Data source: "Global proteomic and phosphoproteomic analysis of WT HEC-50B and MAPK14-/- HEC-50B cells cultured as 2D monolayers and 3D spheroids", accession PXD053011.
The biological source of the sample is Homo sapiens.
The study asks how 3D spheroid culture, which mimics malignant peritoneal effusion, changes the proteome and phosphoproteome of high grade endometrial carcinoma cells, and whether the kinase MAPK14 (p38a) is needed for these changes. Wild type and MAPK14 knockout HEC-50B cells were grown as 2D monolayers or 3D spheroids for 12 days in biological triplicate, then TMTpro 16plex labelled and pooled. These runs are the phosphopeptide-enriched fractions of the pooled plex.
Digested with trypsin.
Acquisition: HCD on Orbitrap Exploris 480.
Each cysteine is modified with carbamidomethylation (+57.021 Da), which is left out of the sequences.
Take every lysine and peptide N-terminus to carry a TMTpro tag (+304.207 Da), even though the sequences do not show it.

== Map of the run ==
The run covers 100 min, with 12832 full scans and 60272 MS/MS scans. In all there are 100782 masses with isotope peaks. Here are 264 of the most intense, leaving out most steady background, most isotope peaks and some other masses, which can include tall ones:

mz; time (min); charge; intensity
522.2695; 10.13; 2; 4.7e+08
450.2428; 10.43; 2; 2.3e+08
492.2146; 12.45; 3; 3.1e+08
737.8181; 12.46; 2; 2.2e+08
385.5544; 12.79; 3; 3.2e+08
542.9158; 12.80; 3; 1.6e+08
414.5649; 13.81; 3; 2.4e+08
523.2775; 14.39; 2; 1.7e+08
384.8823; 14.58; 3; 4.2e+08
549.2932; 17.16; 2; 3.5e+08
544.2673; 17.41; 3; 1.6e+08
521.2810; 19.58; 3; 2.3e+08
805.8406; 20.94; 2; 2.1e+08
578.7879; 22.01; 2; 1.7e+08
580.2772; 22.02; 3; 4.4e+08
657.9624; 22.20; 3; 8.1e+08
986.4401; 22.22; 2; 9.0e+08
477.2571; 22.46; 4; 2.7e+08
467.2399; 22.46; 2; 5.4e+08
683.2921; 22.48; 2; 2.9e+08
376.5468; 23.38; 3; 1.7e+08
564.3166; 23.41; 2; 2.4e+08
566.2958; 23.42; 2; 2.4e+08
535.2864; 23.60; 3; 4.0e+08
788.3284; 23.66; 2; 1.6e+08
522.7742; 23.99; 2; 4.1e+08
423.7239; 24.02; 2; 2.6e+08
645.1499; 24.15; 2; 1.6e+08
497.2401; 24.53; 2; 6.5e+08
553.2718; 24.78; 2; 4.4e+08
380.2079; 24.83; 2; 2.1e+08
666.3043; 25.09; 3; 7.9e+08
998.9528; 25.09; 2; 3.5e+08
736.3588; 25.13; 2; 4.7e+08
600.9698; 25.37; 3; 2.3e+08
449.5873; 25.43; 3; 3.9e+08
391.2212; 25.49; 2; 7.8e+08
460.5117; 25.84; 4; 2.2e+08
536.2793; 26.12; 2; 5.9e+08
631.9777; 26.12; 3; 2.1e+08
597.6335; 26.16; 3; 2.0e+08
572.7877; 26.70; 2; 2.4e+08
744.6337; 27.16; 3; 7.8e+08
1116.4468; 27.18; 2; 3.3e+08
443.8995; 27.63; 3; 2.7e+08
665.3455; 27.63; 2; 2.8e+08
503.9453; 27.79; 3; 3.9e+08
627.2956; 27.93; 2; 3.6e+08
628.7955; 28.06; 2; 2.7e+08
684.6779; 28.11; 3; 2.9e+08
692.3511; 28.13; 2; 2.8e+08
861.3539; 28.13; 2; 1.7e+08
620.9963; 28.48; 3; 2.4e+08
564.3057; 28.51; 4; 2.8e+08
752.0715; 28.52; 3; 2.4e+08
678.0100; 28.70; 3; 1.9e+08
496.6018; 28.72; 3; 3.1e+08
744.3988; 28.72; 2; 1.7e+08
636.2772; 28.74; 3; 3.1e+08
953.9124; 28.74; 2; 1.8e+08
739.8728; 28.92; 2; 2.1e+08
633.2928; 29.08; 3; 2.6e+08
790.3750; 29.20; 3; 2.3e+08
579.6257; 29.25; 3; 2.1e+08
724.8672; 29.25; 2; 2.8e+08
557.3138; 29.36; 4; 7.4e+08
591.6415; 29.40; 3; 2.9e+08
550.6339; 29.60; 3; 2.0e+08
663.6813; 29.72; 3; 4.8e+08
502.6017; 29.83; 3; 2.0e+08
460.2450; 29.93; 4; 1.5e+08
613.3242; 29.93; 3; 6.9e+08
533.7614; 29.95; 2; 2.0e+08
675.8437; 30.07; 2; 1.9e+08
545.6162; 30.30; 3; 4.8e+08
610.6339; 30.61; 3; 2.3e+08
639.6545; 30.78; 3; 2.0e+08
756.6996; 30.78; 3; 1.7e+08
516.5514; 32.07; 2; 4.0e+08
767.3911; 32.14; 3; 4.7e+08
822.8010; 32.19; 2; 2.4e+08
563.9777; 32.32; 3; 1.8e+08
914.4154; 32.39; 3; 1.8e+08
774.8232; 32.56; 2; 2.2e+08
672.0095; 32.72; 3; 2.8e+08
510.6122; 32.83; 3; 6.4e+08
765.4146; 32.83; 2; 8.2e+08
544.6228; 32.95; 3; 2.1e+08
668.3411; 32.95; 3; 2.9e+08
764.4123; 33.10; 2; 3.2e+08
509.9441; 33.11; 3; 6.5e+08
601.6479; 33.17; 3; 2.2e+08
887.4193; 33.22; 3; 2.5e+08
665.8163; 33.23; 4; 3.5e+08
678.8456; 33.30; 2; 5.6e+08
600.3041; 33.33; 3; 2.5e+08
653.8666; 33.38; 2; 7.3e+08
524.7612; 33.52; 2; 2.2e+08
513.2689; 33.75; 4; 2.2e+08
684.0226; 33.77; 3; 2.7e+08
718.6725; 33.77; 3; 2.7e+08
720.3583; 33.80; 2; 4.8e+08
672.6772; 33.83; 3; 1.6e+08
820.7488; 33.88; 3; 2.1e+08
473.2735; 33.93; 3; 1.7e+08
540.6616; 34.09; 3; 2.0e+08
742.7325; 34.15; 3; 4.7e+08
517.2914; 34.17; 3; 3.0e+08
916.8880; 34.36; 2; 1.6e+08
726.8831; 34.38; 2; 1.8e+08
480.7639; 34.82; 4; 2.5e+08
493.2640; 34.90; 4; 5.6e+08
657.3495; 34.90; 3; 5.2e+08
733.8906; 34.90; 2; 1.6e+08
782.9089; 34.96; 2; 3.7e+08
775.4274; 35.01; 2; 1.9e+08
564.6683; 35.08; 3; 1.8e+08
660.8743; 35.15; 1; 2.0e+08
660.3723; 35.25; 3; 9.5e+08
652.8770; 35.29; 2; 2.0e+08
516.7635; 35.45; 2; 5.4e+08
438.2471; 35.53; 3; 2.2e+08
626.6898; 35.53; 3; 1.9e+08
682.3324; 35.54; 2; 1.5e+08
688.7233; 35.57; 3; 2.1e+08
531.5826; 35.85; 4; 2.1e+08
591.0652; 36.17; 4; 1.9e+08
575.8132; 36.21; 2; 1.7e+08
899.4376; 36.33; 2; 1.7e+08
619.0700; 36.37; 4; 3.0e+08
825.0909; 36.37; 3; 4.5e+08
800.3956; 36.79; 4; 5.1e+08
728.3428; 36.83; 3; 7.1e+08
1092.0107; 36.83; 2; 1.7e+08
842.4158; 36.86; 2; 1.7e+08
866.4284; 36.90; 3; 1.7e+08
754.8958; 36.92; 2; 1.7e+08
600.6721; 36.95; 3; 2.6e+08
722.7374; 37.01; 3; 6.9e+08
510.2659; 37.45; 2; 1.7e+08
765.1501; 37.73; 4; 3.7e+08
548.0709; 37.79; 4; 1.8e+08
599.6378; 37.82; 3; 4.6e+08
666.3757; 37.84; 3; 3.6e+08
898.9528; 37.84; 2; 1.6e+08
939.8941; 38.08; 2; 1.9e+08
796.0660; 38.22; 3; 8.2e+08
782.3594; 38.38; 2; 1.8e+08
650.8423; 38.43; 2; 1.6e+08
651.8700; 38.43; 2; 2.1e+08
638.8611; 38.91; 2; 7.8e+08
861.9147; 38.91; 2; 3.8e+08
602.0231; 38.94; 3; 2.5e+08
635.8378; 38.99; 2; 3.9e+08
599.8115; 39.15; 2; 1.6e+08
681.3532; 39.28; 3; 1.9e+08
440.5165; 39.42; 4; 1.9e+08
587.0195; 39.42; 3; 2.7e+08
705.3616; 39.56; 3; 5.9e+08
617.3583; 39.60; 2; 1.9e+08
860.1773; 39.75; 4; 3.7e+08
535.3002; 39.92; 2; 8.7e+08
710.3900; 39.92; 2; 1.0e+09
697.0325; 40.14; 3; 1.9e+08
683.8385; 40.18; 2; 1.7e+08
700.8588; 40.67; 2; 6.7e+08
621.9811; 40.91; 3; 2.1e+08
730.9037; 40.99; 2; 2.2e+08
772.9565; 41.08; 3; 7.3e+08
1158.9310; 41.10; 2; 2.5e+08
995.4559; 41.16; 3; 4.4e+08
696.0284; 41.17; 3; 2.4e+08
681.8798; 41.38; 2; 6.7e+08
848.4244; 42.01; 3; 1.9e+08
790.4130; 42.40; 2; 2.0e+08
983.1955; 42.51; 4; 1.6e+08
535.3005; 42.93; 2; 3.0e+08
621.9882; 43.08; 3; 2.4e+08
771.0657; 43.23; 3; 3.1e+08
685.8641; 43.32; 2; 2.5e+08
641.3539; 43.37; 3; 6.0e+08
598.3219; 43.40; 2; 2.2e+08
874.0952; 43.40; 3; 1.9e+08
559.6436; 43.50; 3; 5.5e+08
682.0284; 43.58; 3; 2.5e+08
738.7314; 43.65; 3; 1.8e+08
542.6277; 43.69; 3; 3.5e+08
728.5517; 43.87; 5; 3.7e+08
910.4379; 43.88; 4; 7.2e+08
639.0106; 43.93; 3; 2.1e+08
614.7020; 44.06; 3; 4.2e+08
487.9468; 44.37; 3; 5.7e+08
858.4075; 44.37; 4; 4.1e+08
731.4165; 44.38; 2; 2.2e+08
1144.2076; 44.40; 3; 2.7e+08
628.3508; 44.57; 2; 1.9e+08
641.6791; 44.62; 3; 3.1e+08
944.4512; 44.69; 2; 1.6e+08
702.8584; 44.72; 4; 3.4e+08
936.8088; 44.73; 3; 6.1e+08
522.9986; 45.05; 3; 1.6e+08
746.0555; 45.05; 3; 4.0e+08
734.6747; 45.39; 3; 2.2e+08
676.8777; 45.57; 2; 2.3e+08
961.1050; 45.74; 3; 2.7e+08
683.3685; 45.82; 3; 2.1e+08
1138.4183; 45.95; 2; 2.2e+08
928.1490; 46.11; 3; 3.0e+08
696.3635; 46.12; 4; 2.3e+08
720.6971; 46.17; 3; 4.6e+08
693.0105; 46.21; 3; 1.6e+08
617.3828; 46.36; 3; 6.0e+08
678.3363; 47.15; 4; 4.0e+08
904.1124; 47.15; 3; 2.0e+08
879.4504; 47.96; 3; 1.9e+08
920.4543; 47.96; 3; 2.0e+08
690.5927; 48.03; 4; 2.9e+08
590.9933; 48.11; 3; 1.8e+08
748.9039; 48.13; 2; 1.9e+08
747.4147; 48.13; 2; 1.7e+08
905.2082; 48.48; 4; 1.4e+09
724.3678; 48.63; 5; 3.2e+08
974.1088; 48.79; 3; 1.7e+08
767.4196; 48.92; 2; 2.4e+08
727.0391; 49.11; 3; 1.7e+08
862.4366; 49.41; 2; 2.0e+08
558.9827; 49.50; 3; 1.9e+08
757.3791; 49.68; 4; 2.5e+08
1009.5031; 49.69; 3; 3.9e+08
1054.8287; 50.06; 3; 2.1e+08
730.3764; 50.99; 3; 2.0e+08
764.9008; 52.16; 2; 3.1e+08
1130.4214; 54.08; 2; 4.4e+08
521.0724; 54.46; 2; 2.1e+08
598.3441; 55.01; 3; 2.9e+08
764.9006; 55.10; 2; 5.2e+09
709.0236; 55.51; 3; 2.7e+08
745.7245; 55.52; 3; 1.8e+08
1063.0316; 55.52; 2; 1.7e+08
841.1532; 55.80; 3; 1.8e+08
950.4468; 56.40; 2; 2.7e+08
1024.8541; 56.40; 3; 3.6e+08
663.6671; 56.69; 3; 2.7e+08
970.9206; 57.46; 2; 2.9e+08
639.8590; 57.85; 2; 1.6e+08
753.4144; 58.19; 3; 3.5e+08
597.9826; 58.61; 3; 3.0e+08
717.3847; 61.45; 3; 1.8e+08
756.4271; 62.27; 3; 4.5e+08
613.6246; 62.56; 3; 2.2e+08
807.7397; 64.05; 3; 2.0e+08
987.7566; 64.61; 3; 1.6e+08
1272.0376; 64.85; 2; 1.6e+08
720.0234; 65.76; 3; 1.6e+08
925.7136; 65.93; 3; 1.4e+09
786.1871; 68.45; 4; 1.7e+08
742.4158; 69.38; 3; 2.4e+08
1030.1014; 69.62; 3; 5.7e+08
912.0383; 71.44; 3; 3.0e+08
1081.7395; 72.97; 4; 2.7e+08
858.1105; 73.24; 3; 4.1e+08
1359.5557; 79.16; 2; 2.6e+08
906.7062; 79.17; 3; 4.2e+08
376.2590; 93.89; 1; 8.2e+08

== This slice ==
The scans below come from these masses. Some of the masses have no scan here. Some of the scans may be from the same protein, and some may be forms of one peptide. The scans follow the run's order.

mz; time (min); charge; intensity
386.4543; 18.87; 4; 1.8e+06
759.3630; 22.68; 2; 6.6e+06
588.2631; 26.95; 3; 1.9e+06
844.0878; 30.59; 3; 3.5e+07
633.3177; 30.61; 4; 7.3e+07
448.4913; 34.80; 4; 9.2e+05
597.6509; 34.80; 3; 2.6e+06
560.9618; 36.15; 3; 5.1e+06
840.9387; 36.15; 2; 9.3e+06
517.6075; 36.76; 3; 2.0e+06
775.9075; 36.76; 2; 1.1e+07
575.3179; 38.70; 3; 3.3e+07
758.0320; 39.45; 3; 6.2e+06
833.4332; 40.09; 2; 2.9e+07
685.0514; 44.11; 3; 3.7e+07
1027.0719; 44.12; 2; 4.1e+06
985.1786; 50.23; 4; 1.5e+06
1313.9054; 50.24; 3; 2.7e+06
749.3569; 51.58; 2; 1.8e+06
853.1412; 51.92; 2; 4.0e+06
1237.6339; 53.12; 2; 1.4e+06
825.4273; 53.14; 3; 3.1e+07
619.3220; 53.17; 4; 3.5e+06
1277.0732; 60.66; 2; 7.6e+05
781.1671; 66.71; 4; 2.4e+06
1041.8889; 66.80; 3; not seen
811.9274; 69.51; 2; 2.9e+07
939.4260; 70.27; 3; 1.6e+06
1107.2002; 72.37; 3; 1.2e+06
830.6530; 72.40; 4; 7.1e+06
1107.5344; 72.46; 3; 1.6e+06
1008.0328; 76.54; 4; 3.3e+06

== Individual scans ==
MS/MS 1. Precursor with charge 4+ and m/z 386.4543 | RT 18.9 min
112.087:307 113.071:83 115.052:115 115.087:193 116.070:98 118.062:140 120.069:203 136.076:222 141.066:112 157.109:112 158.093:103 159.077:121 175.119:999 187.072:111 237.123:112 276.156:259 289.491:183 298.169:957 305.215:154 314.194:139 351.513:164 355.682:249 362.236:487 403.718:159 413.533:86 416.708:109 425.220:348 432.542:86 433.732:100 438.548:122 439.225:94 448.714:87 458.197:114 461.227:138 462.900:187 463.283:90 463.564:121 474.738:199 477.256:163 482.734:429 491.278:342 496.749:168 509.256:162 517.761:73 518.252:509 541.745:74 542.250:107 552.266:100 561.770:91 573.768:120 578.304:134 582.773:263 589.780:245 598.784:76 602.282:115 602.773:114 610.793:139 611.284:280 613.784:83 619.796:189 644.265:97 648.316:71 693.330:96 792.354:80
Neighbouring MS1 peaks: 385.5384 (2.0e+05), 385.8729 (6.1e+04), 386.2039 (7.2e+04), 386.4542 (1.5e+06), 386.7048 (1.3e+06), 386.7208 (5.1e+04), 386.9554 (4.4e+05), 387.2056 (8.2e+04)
Likeliest peptide: GEADRDTYRR
Estimated probability: 0.90
Source protein: Small ribosomal subunit protein eS10 (RPS10, P46783)
Peak identities:
mz,ion
175.119,y1
298.169,y4^2
518.252,y8-NH3^2
362.236,b1
482.734,y7-NH3^2
425.220,y6-NH3^2
491.278,b2
112.087,immonium R-NH3
582.773,y9-NH3^2
355.682,y5^2
136.076,immonium Y
474.738,b6^2
289.491,y6^3
351.513,y8^3
477.256,y3-NH3
305.215,tag ion
314.194,y2-NH3
578.304,y4-NH3
159.077,int. AD-CO
458.197,int. ADRD
157.109,y1-H2O
187.072,int. AD
158.093,y1-NH3
433.732,y6^2
693.330,y5-NH3
463.283,a2
517.761,y8-H2O^2

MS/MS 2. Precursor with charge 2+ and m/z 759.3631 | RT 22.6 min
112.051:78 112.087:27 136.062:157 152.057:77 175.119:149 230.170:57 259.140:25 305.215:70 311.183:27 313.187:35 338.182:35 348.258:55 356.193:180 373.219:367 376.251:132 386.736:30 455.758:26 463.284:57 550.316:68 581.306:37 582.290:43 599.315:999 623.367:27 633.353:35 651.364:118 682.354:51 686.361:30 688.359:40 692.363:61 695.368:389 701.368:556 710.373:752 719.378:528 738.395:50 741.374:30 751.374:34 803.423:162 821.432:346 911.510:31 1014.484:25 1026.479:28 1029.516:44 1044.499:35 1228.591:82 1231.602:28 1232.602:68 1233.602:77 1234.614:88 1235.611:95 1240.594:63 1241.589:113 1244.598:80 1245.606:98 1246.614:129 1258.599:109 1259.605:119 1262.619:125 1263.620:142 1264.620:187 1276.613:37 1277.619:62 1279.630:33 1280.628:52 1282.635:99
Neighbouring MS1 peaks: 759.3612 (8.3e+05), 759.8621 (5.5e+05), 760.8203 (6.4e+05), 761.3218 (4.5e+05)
Likeliest peptide: ASSTST(+79.97)PEPTR
Estimated probability: 0.99
Source protein: Protein enabled homolog (ENAH, Q8N8S7)
Peak identities:
mz,ion
599.315,y5
710.373,prec-H3PO4^2
373.219,y3
821.432,b6-H3PO4
356.193,y3-NH3
175.119,y1
376.251,b1
651.364,b4
305.215,tag ion
550.316,b3
463.284,b2
348.258,a1
682.354,y6-H3PO4
738.395,b5
582.290,y5-NH3
581.306,y5-H2O
633.353,b4-H2O
1044.499,y10-H3PO4
623.367,a4
112.087,immonium R-NH3
259.140,y2-NH3

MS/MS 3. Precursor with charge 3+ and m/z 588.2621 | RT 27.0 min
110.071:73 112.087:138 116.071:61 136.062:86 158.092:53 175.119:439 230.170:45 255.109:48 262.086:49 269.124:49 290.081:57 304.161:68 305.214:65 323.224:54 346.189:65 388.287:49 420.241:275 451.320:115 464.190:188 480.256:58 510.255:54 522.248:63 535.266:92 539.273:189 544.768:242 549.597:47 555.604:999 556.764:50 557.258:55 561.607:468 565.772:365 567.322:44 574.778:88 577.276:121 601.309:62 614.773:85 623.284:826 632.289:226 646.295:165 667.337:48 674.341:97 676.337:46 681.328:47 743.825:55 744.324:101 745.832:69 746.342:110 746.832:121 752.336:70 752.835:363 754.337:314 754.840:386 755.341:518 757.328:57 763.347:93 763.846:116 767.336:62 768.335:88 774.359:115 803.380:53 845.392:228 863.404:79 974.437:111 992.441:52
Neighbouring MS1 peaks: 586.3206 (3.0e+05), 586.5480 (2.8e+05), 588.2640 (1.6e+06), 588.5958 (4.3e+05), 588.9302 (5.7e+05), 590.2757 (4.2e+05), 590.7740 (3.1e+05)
Likeliest peptide: DDREAQS(+79.97)ICER
Estimated probability: 0.99
Source protein: AP-1 complex subunit beta-1 (AP1B1, Q10567) (or a close relative)
Peak identities:
mz,ion
555.604,prec-H3PO4^3
623.284,y10-H3PO4^2
175.119,y1
565.772,y9-H3PO4^2
420.241,b1
544.768,b7-H3PO4^2
845.392,y7-H3PO4
464.190,y3
646.295,y5-H3PO4
112.087,immonium R-NH3
577.276,y4
774.359,y6-H3PO4
974.437,y8-H3PO4
674.341,b3-NH3
535.266,b2
304.161,y2
346.189,b3^2
305.214,tag ion
601.309,b8-H3PO4^2
290.081,int. CE
510.255,b6^2
158.092,y1-NH3
803.380,b4-NH3
262.086,int. CE-CO
681.328,b9-H3PO4^2

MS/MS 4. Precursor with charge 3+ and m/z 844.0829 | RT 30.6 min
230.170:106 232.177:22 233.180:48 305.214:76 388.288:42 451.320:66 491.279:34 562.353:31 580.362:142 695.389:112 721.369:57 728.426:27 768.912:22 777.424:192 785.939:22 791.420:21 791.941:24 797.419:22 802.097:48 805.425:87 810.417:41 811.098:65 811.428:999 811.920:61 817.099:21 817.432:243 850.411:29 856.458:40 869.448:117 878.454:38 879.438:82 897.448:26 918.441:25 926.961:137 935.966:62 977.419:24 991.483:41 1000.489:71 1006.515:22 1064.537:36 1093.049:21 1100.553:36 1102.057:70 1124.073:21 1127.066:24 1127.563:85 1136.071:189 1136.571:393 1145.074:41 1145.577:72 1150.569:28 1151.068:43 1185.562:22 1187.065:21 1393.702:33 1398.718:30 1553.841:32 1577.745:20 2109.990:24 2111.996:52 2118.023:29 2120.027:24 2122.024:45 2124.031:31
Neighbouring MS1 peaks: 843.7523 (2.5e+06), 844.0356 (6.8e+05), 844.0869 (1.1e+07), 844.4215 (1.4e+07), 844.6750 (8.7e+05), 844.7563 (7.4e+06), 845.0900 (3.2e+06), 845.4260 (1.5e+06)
Likeliest peptide: GETEERKDS(+79.97)DDEK
Estimated probability: 0.90
Source protein: GTPase-activating protein and VPS9 domain-containing protein 1 (GAPVD1, Q14C86)
Peak identities:
mz,ion
811.428,prec-H3PO4^3
777.424,b8^2
580.362,y2
926.961,b11-H3PO4^2
869.448,b10-H3PO4^2
695.389,y3
879.438,y5-H3PO4
305.214,tag ion
451.320,y1
721.369,b4
991.483,b12-H3PO4^2
810.417,y4
856.458,y9-H3PO4^2
491.279,b2
1553.841,b8
562.353,y2-H2O
850.411,b5
918.441,b10^2
977.419,y5
791.941,y8-H3PO4^2
1006.515,b6
768.912,b8-NH3^2

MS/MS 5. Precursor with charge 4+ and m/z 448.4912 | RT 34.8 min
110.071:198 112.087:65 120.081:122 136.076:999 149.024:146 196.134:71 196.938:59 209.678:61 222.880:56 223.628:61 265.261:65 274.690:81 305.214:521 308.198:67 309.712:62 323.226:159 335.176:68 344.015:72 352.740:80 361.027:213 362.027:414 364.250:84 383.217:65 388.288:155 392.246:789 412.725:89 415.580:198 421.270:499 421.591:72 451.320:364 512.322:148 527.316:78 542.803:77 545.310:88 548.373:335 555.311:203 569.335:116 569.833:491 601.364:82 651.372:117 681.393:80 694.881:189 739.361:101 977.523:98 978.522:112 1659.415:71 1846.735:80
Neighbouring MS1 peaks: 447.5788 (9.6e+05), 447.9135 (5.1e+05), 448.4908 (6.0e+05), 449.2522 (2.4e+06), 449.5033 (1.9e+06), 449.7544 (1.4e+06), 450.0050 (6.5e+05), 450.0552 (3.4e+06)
Likeliest peptide: SYDS(+79.97)LHRPK
Estimated probability: 0.99
Source protein: Protein enabled homolog (ENAH, Q8N8S7)
Peak identities:
mz,ion
136.076,immonium Y
392.246,b1
305.214,tag ion
421.270,y4^2
569.833,y7-H3PO4^2
451.320,y1
548.373,y2
555.311,b2
110.071,immonium H
512.322,y6-H3PO4^2
651.372,y8-H3PO4^2
739.361,b4-H3PO4
364.250,a1
274.690,y2^2
352.740,y3^2
527.316,a2
112.087,immonium R-NH3

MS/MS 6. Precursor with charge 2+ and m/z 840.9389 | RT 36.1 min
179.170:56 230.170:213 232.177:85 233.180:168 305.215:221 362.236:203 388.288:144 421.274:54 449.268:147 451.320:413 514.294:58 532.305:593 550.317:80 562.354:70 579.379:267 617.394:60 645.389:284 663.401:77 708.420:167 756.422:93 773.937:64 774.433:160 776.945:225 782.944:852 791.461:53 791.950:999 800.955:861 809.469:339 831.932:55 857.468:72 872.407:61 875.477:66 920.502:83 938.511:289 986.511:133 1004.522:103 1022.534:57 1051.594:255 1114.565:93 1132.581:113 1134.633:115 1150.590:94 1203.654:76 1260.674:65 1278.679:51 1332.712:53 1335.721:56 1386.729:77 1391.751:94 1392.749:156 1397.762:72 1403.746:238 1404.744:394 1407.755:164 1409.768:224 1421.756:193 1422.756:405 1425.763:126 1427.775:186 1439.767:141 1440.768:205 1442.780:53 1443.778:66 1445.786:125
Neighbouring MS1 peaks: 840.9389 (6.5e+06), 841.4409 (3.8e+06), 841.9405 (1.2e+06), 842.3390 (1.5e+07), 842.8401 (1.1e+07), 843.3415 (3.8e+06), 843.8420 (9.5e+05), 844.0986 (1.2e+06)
Likeliest peptide: GST(+79.97)IETEQK
Estimated probability: 0.99
Source protein: Protein enabled homolog (ENAH, Q8N8S7)
Peak identities:
mz,ion
791.950,prec-H3PO4^2
532.305,b3-H3PO4
451.320,y1
809.469,y4
938.511,y5
645.389,b4-H3PO4
579.379,y2
1051.594,y6
305.215,tag ion
362.236,b1
708.420,y3
774.433,b5-H3PO4
449.268,b2
1134.633,y7-H3PO4
1132.581,b8-H3PO4
1004.522,b7-H3PO4
920.502,y5-H2O
562.354,y2-NH3
875.477,b6-H3PO4
872.407,b5
831.932,prec-H2O^2
421.274,a2
791.461,y4-H2O

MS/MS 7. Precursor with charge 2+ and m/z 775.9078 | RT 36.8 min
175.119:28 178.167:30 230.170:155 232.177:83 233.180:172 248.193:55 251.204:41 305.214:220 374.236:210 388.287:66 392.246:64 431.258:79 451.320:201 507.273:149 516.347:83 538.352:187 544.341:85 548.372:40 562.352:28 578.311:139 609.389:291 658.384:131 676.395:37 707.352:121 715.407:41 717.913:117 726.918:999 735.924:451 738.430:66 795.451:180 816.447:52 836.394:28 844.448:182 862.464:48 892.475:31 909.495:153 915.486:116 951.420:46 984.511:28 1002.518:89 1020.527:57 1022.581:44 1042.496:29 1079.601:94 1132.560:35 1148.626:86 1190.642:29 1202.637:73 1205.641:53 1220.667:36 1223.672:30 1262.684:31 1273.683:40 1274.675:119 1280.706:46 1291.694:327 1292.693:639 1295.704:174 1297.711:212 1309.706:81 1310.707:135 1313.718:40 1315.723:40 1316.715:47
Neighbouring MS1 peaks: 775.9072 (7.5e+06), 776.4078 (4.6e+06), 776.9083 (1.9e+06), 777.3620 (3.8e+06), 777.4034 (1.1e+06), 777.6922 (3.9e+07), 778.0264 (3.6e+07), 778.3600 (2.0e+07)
Likeliest peptide: S(+79.97)GLNGEASK
Estimated probability: 0.99
Source protein: CD44 antigen (CD44, P16070)
Peak identities:
mz,ion
726.918,prec-H3PO4^2
609.389,y3
305.214,tag ion
451.320,y1
538.352,y2
844.448,b6-H3PO4
795.451,y5
909.495,y6
658.384,b4-H3PO4
915.486,b7-H3PO4
1079.601,y8
1002.518,b8-H3PO4
544.341,b3-H3PO4
431.258,b2-H3PO4
738.430,y4
1022.581,y7
715.407,b5-H3PO4
892.475,y6-NH3

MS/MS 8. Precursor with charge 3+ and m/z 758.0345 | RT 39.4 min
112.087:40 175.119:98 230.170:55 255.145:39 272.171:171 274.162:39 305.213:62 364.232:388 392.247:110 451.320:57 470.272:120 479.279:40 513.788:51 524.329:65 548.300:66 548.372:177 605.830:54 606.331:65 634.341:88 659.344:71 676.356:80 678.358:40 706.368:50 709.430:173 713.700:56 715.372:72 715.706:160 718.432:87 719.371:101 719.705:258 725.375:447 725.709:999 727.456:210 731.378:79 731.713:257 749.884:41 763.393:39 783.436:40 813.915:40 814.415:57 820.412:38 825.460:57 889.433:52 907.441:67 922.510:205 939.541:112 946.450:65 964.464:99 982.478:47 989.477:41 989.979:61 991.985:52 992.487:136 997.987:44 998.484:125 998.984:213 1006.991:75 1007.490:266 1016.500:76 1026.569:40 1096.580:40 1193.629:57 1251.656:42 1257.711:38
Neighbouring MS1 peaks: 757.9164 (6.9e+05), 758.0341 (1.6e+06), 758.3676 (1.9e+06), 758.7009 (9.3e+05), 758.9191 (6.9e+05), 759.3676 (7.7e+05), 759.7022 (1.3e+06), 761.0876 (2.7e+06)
Likeliest peptide: SSS(+79.97)QSGSGPSSPDSVLRPR
Estimated probability: 0.95
Source protein: Leucine-rich repeat and calponin homology domain-containing protein 4 (LRCH4, O75427)
Peak identities:
mz,ion
725.709,prec-H3PO4^3+i
725.375,prec-H3PO4^3
364.232,y6^2
727.456,y6
922.510,y8-NH3
272.171,y2
470.272,y8^2
939.541,y8
392.247,b1
964.464,b8-H3PO4
175.119,y1
634.341,y12^2
676.356,b4-H3PO4
907.441,b7-H3PO4
548.300,b3-H3PO4
524.329,y4-NH3
606.331,y11^2+i
305.213,tag ion
1193.629,y11-NH3
825.460,y7-NH3
814.415,y16^2+i
605.830,y11^2
513.788,y9^2
706.368,y14^2
749.884,y15^2
813.915,y16^2
1096.580,y10-NH3
112.087,immonium R-NH3
479.279,b2
1026.569,y9
763.393,b5-H3PO4
255.145,y2-NH3
820.412,b6-H3PO4

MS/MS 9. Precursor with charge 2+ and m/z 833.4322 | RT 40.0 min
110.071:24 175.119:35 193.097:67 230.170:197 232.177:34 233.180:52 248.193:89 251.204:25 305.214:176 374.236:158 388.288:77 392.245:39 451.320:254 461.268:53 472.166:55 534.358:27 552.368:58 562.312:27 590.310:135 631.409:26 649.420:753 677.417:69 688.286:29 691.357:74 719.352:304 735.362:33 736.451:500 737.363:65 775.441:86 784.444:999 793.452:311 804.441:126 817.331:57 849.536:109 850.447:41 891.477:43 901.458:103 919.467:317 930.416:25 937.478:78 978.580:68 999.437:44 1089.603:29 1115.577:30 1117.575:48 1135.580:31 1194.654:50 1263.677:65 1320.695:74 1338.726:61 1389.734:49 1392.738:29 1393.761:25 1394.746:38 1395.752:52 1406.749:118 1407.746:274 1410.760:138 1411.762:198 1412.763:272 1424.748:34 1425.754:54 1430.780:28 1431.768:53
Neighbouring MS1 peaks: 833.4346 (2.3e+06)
Likeliest peptide: S(+79.97)SEEISPTK
Estimated probability: 0.80
Other contenders: SS(+79.97)EEISPTK, 0.20
Source protein: RalA-binding protein 1 (RALBP1, Q15311)
Peak identities, taking the likeliest candidate:
mz,ion
784.444,prec-H3PO4^2
649.420,y3
736.451,y4
919.467,b6-H3PO4
719.352,b4-H3PO4
451.320,y1
305.214,tag ion
590.310,b3-H3PO4
849.536,y5
978.580,y6
552.368,y2
817.331,b4
461.268,b2-H3PO4
1194.654,y8
1117.575,b8-H3PO4
999.437,b6-H2O
688.286,b3
1089.603,y7-H2O
534.358,y2-H2O
631.409,y3-H2O
930.416,b5

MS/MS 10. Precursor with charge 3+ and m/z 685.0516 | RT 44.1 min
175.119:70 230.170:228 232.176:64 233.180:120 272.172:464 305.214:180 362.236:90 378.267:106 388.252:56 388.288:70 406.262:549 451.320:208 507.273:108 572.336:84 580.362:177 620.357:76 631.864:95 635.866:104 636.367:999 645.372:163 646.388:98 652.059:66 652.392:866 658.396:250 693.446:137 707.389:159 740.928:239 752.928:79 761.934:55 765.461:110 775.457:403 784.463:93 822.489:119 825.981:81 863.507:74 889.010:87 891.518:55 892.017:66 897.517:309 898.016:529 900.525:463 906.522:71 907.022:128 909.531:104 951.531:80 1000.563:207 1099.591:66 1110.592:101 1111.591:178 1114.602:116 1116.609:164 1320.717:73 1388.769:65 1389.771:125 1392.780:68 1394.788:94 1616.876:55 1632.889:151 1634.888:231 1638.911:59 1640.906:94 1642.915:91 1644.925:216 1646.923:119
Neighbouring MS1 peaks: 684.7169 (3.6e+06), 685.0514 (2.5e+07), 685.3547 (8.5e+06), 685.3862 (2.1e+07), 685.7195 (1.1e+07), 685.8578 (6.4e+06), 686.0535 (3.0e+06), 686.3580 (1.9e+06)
Likeliest peptide: TPS(+79.97)KEEIEK
Estimated probability: 0.98
Source protein: R3H domain-containing protein 2 (R3HDM2, Q9Y2K5)
Peak identities:
mz,ion
652.392,prec-H3PO4^3
406.262,b1
775.457,y8-H3PO4^2
451.320,y1
305.214,tag ion
580.362,y2
693.446,y3
822.489,y4
378.267,a1
631.864,b6-H3PO4^2
572.336,b3-H3PO4
951.531,y5
752.928,b8-H3PO4^2

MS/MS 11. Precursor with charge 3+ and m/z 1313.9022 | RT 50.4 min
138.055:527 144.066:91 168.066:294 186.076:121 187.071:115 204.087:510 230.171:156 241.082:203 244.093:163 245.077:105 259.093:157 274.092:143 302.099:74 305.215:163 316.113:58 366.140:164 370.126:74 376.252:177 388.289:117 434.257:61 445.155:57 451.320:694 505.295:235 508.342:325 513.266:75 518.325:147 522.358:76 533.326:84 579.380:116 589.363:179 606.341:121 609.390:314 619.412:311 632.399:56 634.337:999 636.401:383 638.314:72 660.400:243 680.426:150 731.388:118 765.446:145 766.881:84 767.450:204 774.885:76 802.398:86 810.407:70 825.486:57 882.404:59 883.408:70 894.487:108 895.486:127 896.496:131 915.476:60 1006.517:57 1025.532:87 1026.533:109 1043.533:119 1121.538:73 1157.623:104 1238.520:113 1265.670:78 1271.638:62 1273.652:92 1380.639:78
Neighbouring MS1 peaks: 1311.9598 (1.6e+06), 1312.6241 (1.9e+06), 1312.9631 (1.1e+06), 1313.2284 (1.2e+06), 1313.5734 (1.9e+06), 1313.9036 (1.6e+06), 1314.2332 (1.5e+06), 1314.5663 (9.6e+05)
Likeliest peptide: AEEPPSQLDQDTQVQDMDEGS(+79.97)DDEEEGQK with an M+2 precursor
Estimated probability: 0.45
Other contenders: AEEPPSQLDQDT(+79.97)QVQDMDEGSDDEEEGQK with an M+2 precursor, 0.30
Source protein: Splicing factor 3A subunit 1 (SF3A1, Q15459), if the peptide is right
Peak identities, taking the likeliest candidate:
mz,ion
634.337,b3
451.320,y1
636.401,y3
505.295,b2
376.252,b1
305.215,tag ion
765.446,y4
896.496,y5+2i
895.486,y5+i
606.341,a3
1043.533,b7
731.388,b4
579.380,y2
1026.533,b7-H2O+i
894.487,y5
1025.532,b7-H2O
302.099,int. DEG
1121.538,y7-NH3
638.314,int. PPSQLD
1271.638,b9
915.476,b6
316.113,int. EEG
445.155,int. EEEG

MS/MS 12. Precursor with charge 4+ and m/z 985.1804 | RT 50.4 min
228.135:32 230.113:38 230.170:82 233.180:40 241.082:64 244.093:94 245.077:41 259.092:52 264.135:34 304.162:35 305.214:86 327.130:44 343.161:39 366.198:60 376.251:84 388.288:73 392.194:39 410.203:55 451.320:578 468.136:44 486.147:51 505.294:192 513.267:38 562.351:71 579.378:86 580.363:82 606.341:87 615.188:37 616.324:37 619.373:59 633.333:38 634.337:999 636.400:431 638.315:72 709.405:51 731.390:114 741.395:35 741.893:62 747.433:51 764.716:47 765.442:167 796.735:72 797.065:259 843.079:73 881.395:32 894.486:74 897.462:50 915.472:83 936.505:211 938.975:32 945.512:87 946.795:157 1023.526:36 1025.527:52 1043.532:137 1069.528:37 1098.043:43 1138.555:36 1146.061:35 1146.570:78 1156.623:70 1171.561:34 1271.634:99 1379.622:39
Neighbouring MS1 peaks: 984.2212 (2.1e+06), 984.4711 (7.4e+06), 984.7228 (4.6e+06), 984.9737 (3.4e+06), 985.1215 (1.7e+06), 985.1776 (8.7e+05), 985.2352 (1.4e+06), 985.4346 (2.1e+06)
Likeliest peptide: AEEPPSQLDQDTQVQDMDEGS(+79.97)DDEEEGQK
Estimated probability: 0.75
Other contenders: AEEPPSQLDQDT(+79.97)QVQDMDEGSDDEEEGQK, 0.20
Source protein: Splicing factor 3A subunit 1 (SF3A1, Q15459)
Peak identities, taking the likeliest candidate:
mz,ion
634.337,b3
451.320,y1
636.400,y3
505.294,b2
765.442,y4
1043.532,b7
731.390,b4
1271.634,b9
244.093,int. DQ
606.341,a3
305.214,tag ion
579.378,y2
376.251,b1
915.472,b6
894.486,y5
638.315,int. PPSQLD
562.351,y2-NH3
1156.623,b8
241.082,int. EE-H2O
619.373,y3-NH3
410.203,int. PPSQ
1025.527,b7-H2O
259.092,int. EE
747.433,y4-H2O
897.462,b6-H2O
245.077,int. DE
1379.622,y10-H3PO4
343.161,int. VQD
230.113,int. TQ
616.324,b3-H2O
1138.555,y7
1023.526,y6
228.135,int. QV

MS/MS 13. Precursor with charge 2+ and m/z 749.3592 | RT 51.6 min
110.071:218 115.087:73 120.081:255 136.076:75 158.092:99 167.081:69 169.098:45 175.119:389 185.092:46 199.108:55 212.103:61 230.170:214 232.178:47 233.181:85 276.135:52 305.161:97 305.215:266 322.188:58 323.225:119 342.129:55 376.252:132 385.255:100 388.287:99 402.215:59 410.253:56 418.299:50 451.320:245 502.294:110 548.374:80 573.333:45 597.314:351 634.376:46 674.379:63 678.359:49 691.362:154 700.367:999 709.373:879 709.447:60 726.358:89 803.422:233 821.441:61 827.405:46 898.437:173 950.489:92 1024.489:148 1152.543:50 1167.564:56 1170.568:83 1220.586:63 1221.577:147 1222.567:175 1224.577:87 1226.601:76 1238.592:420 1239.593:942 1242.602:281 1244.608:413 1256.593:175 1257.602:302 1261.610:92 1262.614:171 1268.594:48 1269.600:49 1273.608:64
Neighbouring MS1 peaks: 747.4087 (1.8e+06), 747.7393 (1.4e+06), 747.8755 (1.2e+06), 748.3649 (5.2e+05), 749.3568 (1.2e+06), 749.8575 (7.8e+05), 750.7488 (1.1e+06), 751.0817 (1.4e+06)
Likeliest peptide: AGS(+79.97)ATEFQFR
Estimated probability: 0.99
Source protein: Small ribosomal subunit protein eS10 (RPS10, P46783) (or a close relative)
Peak identities:
mz,ion
700.367,prec-H3PO4^2
175.119,y1
597.314,y4
305.215,tag ion
120.081,immonium F
803.422,b6-H3PO4
898.437,y7
1024.489,y9-H3PO4
376.252,b1
502.294,b3-H3PO4
158.092,y1-NH3
305.161,y2-NH3
950.489,b7-H3PO4
726.358,y5
674.379,b5-H3PO4
322.188,y2
827.405,y6
573.333,b4-H3PO4

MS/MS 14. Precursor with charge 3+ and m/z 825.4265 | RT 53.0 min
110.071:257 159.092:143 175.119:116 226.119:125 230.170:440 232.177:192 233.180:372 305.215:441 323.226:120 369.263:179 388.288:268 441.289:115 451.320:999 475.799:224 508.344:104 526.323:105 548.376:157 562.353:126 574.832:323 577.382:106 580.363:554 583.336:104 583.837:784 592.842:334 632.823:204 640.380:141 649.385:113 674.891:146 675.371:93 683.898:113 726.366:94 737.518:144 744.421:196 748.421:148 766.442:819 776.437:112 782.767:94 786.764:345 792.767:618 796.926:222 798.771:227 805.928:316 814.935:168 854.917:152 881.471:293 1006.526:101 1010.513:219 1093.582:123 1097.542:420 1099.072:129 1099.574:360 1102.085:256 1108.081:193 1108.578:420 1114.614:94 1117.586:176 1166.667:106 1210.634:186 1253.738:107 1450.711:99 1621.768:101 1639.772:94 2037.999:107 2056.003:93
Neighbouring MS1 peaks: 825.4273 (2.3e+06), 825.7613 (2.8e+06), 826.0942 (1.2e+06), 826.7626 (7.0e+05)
Likeliest peptide: KGSS(+79.97)TDISEDWEK
Estimated probability: 0.95
Source protein: BSD domain-containing protein 1 (BSDC1, Q9NW68)
Peak identities:
mz,ion
451.320,y1
766.442,y3
583.837,b6-H3PO4^2
792.767,prec-H3PO4^3
580.363,y2
305.215,tag ion
1097.542,y6
805.928,b10-H3PO4^2
881.471,y4
475.799,b4-H3PO4^2
1010.513,y5
632.823,b6^2
1210.634,y7
369.263,b1^2
854.917,b10^2
737.518,b1
159.092,immonium W
640.380,b7-H3PO4^2
562.353,y2-H2O
441.289,b3^2
683.898,b8-H3PO4^2
1166.667,b6-H3PO4
526.323,b5-H3PO4^2
1639.772,y12-H3PO4

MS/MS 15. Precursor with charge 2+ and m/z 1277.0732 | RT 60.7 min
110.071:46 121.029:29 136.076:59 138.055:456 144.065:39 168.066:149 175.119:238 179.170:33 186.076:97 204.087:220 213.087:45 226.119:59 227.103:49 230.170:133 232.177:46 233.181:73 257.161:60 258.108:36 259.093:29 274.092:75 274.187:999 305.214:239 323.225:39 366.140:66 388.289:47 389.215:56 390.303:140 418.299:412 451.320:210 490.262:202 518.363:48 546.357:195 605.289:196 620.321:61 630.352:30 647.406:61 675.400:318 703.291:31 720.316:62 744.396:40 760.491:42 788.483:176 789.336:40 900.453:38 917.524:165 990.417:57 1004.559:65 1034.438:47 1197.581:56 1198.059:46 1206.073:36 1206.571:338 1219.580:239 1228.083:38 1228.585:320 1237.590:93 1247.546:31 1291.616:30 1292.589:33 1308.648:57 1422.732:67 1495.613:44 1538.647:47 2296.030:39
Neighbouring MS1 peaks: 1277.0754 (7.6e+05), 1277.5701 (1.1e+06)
Likeliest peptide: LQELESCSGLGSTS(+79.97)DDTDVR
Estimated probability: 0.85
Other contenders: LQELESCSGLGS(+79.97)TSDDTDVR, 0.10
Source protein: GTPase-activating protein and VPS9 domain-containing protein 1 (GAPVD1, Q14C86)
Peak identities, taking the likeliest candidate:
mz,ion
274.187,y2
418.299,b1
675.400,b3
305.214,tag ion
175.119,y1
490.262,y4
605.289,y5
546.357,b2
788.483,b4
917.524,b5
390.303,a1
1004.559,b6
720.316,y6
647.406,a3
257.161,y2-NH3
1308.648,b9
389.215,y3
518.363,a2
1034.438,y10-H3PO4
1538.647,y15-H3PO4
760.491,a4
789.336,y7-H3PO4
1228.083,prec-H3PO4^2
258.108,int. QE
703.291,y6-NH3
1291.616,b9-NH3

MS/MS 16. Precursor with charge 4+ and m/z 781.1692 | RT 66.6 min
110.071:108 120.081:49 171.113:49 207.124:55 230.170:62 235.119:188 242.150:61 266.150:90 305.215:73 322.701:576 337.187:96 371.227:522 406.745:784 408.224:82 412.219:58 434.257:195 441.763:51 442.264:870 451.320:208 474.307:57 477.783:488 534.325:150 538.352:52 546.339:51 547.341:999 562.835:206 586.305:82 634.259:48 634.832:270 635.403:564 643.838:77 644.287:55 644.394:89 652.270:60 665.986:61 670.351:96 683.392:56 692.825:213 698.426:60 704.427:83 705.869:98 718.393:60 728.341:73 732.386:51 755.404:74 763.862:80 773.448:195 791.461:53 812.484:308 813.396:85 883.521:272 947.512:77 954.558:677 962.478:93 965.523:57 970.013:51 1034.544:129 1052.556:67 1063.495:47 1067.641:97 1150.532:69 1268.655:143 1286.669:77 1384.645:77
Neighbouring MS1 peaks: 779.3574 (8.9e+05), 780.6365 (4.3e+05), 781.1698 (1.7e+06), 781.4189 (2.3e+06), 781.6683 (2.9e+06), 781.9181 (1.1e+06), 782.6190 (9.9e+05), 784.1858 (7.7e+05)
Likeliest peptide: ELPPAAAIGATSLVAAPHSSSSS(+79.97)PSK
Estimated probability: 0.90
Other contenders: ELPPAAAIGATSLVAAPHSSSS(+79.97)SPSK, 0.05
Source protein: GTPase-activating protein and VPS9 domain-containing protein 1 (GAPVD1, Q14C86)
Peak identities, taking the likeliest candidate:
mz,ion
547.341,b2
954.558,b7
635.403,y3
371.227,int. SLVA
812.484,b5
883.521,b6
692.825,y10^2
451.320,y1
434.257,b1
235.119,int. PH
110.071,immonium H
1067.641,b8
337.187,int. PPAA
266.150,int. PPA
644.394,b3
813.396,y13^2
704.427,y4-H3PO4
408.224,int. PPAAA
763.862,y12^2
1384.645,y10
643.838,y10-H3PO4^2
1286.669,y10-H3PO4
728.341,y11^2
305.215,tag ion
1150.532,y8
1052.556,y8-H3PO4
242.150,int. AIG
965.523,y7-H3PO4
207.124,int. PH-CO
791.461,y5-H3PO4
538.352,y2
171.113,int. IG
1063.495,y7

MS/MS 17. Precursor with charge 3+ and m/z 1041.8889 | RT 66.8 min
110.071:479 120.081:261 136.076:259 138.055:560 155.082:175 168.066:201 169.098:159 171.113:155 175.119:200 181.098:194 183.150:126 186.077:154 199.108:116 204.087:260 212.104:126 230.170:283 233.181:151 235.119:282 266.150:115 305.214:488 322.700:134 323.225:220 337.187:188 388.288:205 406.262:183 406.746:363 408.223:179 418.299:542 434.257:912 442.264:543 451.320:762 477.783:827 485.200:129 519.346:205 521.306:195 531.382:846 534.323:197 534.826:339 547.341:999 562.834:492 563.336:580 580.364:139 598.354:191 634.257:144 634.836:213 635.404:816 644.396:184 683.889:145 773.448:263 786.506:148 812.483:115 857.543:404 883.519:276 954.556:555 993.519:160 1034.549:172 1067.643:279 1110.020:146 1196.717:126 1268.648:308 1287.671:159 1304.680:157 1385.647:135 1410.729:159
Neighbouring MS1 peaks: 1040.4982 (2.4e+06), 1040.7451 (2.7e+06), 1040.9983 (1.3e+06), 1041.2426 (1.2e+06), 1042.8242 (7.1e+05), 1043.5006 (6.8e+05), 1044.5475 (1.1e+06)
Likeliest peptide: ELPPAAAIGAT(+79.97)SLVAAPHSSSSSPSK with an M+2 precursor
Estimated probability: 0.25
Other contenders: ELPPAAAIGATS(+79.97)LVAAPHSSSSSPSK with an M+2 precursor, 0.25; ELPPAAAIGATSLVAAPHSSSSS(+79.97)PSK with an M+2 precursor, 0.20; ELPPAAAIGATSLVAAPHS(+79.97)SSSSPSK with an M+2 precursor, 0.10
Source protein: GTPase-activating protein and VPS9 domain-containing protein 1 (GAPVD1, Q14C86), if the peptide is right
Peak identities, taking the likeliest candidate:
mz,ion
547.341,b2
434.257,b1
635.404,y3
451.320,y1
954.556,b7
305.214,tag ion
110.071,immonium H
1067.643,b8
883.519,b6
519.346,a2
521.306,int. PPAAAI
337.187,int. PPAA
644.396,b3
406.262,a1
408.223,int. PPAAA
1304.680,y10
266.150,int. PPA
812.483,b5

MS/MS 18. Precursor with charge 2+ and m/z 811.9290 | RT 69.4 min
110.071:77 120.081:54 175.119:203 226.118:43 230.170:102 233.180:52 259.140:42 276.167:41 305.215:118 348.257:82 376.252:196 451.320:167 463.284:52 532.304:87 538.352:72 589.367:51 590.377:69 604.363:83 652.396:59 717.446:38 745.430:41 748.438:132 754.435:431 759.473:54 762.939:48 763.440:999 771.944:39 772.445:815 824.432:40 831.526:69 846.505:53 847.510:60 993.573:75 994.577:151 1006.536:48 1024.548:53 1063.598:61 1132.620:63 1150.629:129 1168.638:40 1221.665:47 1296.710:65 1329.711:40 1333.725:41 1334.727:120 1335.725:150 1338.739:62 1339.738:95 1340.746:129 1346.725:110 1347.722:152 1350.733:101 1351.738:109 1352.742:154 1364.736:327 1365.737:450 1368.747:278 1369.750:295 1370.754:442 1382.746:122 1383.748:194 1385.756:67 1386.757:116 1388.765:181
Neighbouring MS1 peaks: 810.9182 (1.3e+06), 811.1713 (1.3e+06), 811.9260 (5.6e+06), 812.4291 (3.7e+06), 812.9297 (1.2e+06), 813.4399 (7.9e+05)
Likeliest peptide: ASS(+79.97)FSGISILTR
Estimated probability: 0.90
Source protein: R3H domain-containing protein 2 (R3HDM2, Q9Y2K5)
Peak identities:
mz,ion
175.119,y1
376.252,b1
305.215,tag ion
532.304,b3-H3PO4
348.257,a1
993.573,y9
759.473,y7
120.081,immonium F
846.505,y8
463.284,b2
589.367,y5
762.939,prec-H3PO4^2
259.140,y2-NH3
276.167,y2

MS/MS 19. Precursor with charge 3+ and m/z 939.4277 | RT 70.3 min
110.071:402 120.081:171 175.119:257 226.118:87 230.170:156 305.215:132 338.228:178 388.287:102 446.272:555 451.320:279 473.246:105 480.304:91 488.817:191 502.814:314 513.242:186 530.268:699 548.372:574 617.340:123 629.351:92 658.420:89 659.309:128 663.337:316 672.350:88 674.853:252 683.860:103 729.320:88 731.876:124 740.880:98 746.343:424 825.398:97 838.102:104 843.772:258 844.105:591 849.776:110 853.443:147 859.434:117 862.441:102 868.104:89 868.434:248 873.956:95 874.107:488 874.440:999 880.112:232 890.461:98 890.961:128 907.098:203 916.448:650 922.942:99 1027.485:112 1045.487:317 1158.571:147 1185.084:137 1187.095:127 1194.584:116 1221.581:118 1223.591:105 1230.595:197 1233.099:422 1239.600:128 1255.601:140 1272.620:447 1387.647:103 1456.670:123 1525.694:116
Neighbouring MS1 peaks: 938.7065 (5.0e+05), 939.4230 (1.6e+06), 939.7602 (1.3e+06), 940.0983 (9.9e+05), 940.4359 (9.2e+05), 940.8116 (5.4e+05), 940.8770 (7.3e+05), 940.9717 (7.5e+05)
Likeliest peptide: TLRFS(+79.97)LCS(+79.97)DNLEGISEGPSNR
Estimated probability: 0.99
Source protein: GTPase-activating protein and VPS9 domain-containing protein 1 (GAPVD1, Q14C86)
Peak identities:
mz,ion
530.268,y5
916.448,y9
446.272,b5-H3PO4^2
1272.620,y12
746.343,y7
1045.487,y10
502.814,b6-H3PO4^2
175.119,y1
513.242,y5-NH3
338.228,b3^2
120.081,immonium F
1158.571,y11
1255.601,y12-NH3
305.215,tag ion
659.309,y6
1456.670,y14-H3PO4
859.434,y8
1027.485,y10-H2O
473.246,y4
1387.647,y13
658.420,b3-NH3
729.320,y7-NH3

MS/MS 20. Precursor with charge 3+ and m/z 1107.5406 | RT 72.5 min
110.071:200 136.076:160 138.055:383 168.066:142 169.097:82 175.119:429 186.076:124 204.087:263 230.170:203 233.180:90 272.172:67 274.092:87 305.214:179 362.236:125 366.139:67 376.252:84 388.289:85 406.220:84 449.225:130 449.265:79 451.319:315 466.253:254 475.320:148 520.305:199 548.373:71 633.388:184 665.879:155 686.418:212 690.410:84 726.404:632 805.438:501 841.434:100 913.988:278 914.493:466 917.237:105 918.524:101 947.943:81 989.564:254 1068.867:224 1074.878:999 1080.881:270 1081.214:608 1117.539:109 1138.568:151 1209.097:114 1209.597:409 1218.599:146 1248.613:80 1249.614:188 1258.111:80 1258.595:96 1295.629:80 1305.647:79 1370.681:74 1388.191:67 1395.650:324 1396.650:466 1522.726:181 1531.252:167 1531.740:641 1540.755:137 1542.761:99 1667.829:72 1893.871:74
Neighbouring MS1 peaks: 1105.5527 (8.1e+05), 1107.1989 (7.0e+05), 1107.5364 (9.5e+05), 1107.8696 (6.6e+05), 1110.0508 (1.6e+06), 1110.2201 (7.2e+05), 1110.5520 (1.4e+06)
Likeliest peptide: GSALGDLAPS(+79.97)RPPSFSPCPAEDLFPGHR with an M+1 precursor
Estimated probability: 0.50
Other contenders: GSALGDLAPSRPPSFS(+79.97)PCPAEDLFPGHR with an M+1 precursor, 0.40; GSALGDLAPSRPPS(+79.97)FSPCPAEDLFPGHR with an M+1 precursor, 0.10
Source protein: Leucine-rich repeat and calponin homology domain-containing protein 4 (LRCH4, O75427)
Peak identities, taking the likeliest candidate:
mz,ion
726.404,y6
805.438,b6
1396.650,y12+i
914.493,b16-H3PO4^2+i
175.119,y1
1209.597,y22-H3PO4^2+i
1395.650,y12
913.988,b16-H3PO4^2
466.253,y4
989.564,b8
110.071,immonium H
520.305,b3
633.388,b4
305.214,tag ion
1138.568,y10
449.225,y4-NH3
362.236,b1
1209.097,y22-H3PO4^2
918.524,b7
841.434,y7
690.410,b5
1248.613,b22-H3PO4^2
449.265,b2
1893.871,y17-NH3

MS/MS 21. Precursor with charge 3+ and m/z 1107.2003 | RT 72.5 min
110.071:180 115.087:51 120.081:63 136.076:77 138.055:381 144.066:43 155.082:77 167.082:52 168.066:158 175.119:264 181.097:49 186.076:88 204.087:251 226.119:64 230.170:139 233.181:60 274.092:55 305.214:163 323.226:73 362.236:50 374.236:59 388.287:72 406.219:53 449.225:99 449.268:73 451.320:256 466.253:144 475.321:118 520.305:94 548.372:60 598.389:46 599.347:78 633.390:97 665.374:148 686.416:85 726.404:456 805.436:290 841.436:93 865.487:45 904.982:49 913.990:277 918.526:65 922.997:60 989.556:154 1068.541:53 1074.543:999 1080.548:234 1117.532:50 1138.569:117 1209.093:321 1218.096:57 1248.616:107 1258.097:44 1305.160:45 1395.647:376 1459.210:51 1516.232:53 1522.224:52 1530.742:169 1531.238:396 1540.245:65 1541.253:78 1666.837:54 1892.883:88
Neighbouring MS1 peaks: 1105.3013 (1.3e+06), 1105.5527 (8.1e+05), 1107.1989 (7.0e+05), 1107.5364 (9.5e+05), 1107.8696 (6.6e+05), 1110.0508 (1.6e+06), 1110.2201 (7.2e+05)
Likeliest peptide: GSALGDLAPSRPPSFS(+79.97)PCPAEDLFPGHR
Estimated probability: 0.90
Other contenders: GSALGDLAPSRPPS(+79.97)FSPCPAEDLFPGHR, 0.05
Source protein: Leucine-rich repeat and calponin homology domain-containing protein 4 (LRCH4, O75427)
Peak identities, taking the likeliest candidate:
mz,ion
1074.543,prec-H3PO4^3
726.404,y6
1395.647,y12
1209.093,y22-H3PO4^2
805.436,b6
913.990,b16-H3PO4^2
175.119,y1
110.071,immonium H
305.214,tag ion
989.556,b8
665.374,b11^2
466.253,y4
1138.569,y10
1248.616,b22-H3PO4^2
449.225,y4-NH3
633.390,b4
520.305,b3
841.436,y7
1892.883,y17-H3PO4
155.082,int. PG
449.268,b2
918.526,b7
120.081,immonium F
362.236,b1
1305.160,b23-H3PO4^2

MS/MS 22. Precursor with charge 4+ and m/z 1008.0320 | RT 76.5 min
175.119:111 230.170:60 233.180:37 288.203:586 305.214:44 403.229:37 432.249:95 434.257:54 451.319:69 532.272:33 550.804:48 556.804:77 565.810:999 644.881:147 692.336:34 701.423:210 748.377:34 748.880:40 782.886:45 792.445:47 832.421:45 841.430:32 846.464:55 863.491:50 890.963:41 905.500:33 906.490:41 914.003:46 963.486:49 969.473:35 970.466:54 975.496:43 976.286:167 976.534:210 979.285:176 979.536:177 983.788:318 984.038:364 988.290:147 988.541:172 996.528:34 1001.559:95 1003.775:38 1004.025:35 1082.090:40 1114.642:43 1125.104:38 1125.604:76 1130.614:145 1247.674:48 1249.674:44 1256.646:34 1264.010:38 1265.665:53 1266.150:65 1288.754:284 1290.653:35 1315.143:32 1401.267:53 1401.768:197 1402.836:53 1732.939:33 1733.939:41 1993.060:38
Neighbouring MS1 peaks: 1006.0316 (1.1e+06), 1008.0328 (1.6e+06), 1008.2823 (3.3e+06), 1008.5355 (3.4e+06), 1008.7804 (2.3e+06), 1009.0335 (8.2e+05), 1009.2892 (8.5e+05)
Likeliest peptide: EVSSRPST(+79.97)PGLSVVSGISATSEDIPNKIEDLR
Estimated probability: 0.70
Other contenders: EVSSRPS(+79.97)TPGLSVVSGISATSEDIPNKIEDLR, 0.20
Source protein: GTPase-activating protein and VPS9 domain-containing protein 1 (GAPVD1, Q14C86)
Peak identities, taking the likeliest candidate:
mz,ion
565.810,b8-H3PO4^2
288.203,y2
1288.754,y8
701.423,y9^2
644.881,y8^2
1130.614,b8-H3PO4
175.119,y1
1001.559,int. PNKIED
432.249,b5^2
1125.604,y18^2+i
846.464,b5-NH3
434.257,b1
1401.267,y24^2
863.491,b5
792.445,b13-H3PO4^2
914.003,b16-H3PO4^2
782.886,b12-H2O^2
832.421,b13-H2O^2
305.214,tag ion
1733.939,y12+i
890.963,b14^2
748.880,b11^2+i
1125.104,y18^2
1003.775,prec-NH3^4
403.229,y3
1004.025,prec-NH3^4+i
996.528,y15^2
748.377,b11^2
1732.939,y12
532.272,y4
841.430,b13^2

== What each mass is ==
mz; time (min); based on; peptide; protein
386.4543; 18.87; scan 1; GEADRDTYRR; RPS10
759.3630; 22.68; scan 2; ASSTST(+79.97)PEPTR; ENAH
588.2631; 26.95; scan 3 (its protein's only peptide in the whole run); DDREAQS(+79.97)ICER; AP1B1 (or a close relative) (rests on one peptide)
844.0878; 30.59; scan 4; GETEERKDS(+79.97)DDEK; GAPVD1
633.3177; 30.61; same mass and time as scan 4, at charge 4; GETEERKDS(+79.97)DDEK; GAPVD1
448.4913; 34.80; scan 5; SYDS(+79.97)LHRPK; ENAH
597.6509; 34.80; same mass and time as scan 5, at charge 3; SYDS(+79.97)LHRPK; ENAH
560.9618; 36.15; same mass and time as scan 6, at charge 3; GST(+79.97)IETEQK; ENAH
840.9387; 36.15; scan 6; GST(+79.97)IETEQK; ENAH
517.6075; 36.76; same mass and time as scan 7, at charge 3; S(+79.97)GLNGEASK; CD44
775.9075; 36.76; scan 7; S(+79.97)GLNGEASK; CD44
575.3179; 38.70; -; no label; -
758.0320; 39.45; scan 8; SSS(+79.97)QSGSGPSSPDSVLRPR; LRCH4
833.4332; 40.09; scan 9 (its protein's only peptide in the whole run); S(+79.97)SEEISPTK (site uncertain); RALBP1 (rests on one peptide)
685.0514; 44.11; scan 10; TPS(+79.97)KEEIEK; R3HDM2
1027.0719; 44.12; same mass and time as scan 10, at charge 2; TPS(+79.97)KEEIEK; R3HDM2
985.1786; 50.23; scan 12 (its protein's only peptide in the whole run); AEEPPSQLDQDTQVQDMDEGS(+79.97)DDEEEGQK (site uncertain); SF3A1 (rests on one peptide)
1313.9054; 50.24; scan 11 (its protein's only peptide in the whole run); AEEPPSQLDQDTQVQDMDEGS(+79.97)DDEEEGQK with an M+2 precursor (only a guess); SF3A1, if the peptide is right (rests on one peptide)
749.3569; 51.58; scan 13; AGS(+79.97)ATEFQFR; RPS10 (or a close relative)
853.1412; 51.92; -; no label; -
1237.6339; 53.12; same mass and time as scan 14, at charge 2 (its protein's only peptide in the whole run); KGSS(+79.97)TDISEDWEK; BSDC1 (rests on one peptide)
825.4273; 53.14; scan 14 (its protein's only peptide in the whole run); KGSS(+79.97)TDISEDWEK; BSDC1 (rests on one peptide)
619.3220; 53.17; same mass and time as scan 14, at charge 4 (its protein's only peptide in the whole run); KGSS(+79.97)TDISEDWEK; BSDC1 (rests on one peptide)
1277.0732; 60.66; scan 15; LQELESCSGLGSTS(+79.97)DDTDVR (site uncertain); GAPVD1
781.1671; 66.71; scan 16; ELPPAAAIGATSLVAAPHSSSSS(+79.97)PSK (site uncertain); GAPVD1
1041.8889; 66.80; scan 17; ELPPAAAIGAT(+79.97)SLVAAPHSSSSSPSK with an M+2 precursor (only a guess); GAPVD1, if the peptide is right
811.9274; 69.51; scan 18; ASS(+79.97)FSGISILTR; R3HDM2
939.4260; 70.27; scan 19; TLRFS(+79.97)LCS(+79.97)DNLEGISEGPSNR; GAPVD1
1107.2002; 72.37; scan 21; GSALGDLAPSRPPSFS(+79.97)PCPAEDLFPGHR (site uncertain); LRCH4
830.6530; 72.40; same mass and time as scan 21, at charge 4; GSALGDLAPSRPPSFS(+79.97)PCPAEDLFPGHR (site uncertain); LRCH4
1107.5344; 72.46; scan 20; GSALGDLAPS(+79.97)RPPSFSPCPAEDLFPGHR with an M+1 precursor (site uncertain); LRCH4
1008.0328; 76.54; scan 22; EVSSRPST(+79.97)PGLSVVSGISATSEDIPNKIEDLR (site uncertain); GAPVD1

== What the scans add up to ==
- Scans 1 and 13: 2 peptides of Small ribosomal subunit protein eS10 (RPS10, P46783). These scans cover residues 120-129 and 144-153 of its 165 residues. 1 of the peptides could also come from a close relative.
- Scans 2, 5 and 6: 3 peptides of Protein enabled homolog (ENAH, Q8N8S7). These scans cover residues 462-470, 484-494 and 528-536 of its 591 residues.
- Scans 4, 15, 16, 19 and 22: 5 peptides of GTPase-activating protein and VPS9 domain-containing protein 1 (GAPVD1, Q14C86). These scans cover residues 562-582, 735-786, 928-953 and 958-970 of its 1478 residues. Scan 17 may belong here too.
- Scans 8, 20 and 21: 2 peptides of Leucine-rich repeat and calponin homology domain-containing protein 4 (LRCH4, O75427). These scans cover residues 266-293 and 511-529 of its 683 residues.
- Scans 10 and 18: 2 peptides of R3H domain-containing protein 2 (R3HDM2, Q9Y2K5). These scans cover residues 35-43 and 347-358 of its 976 residues.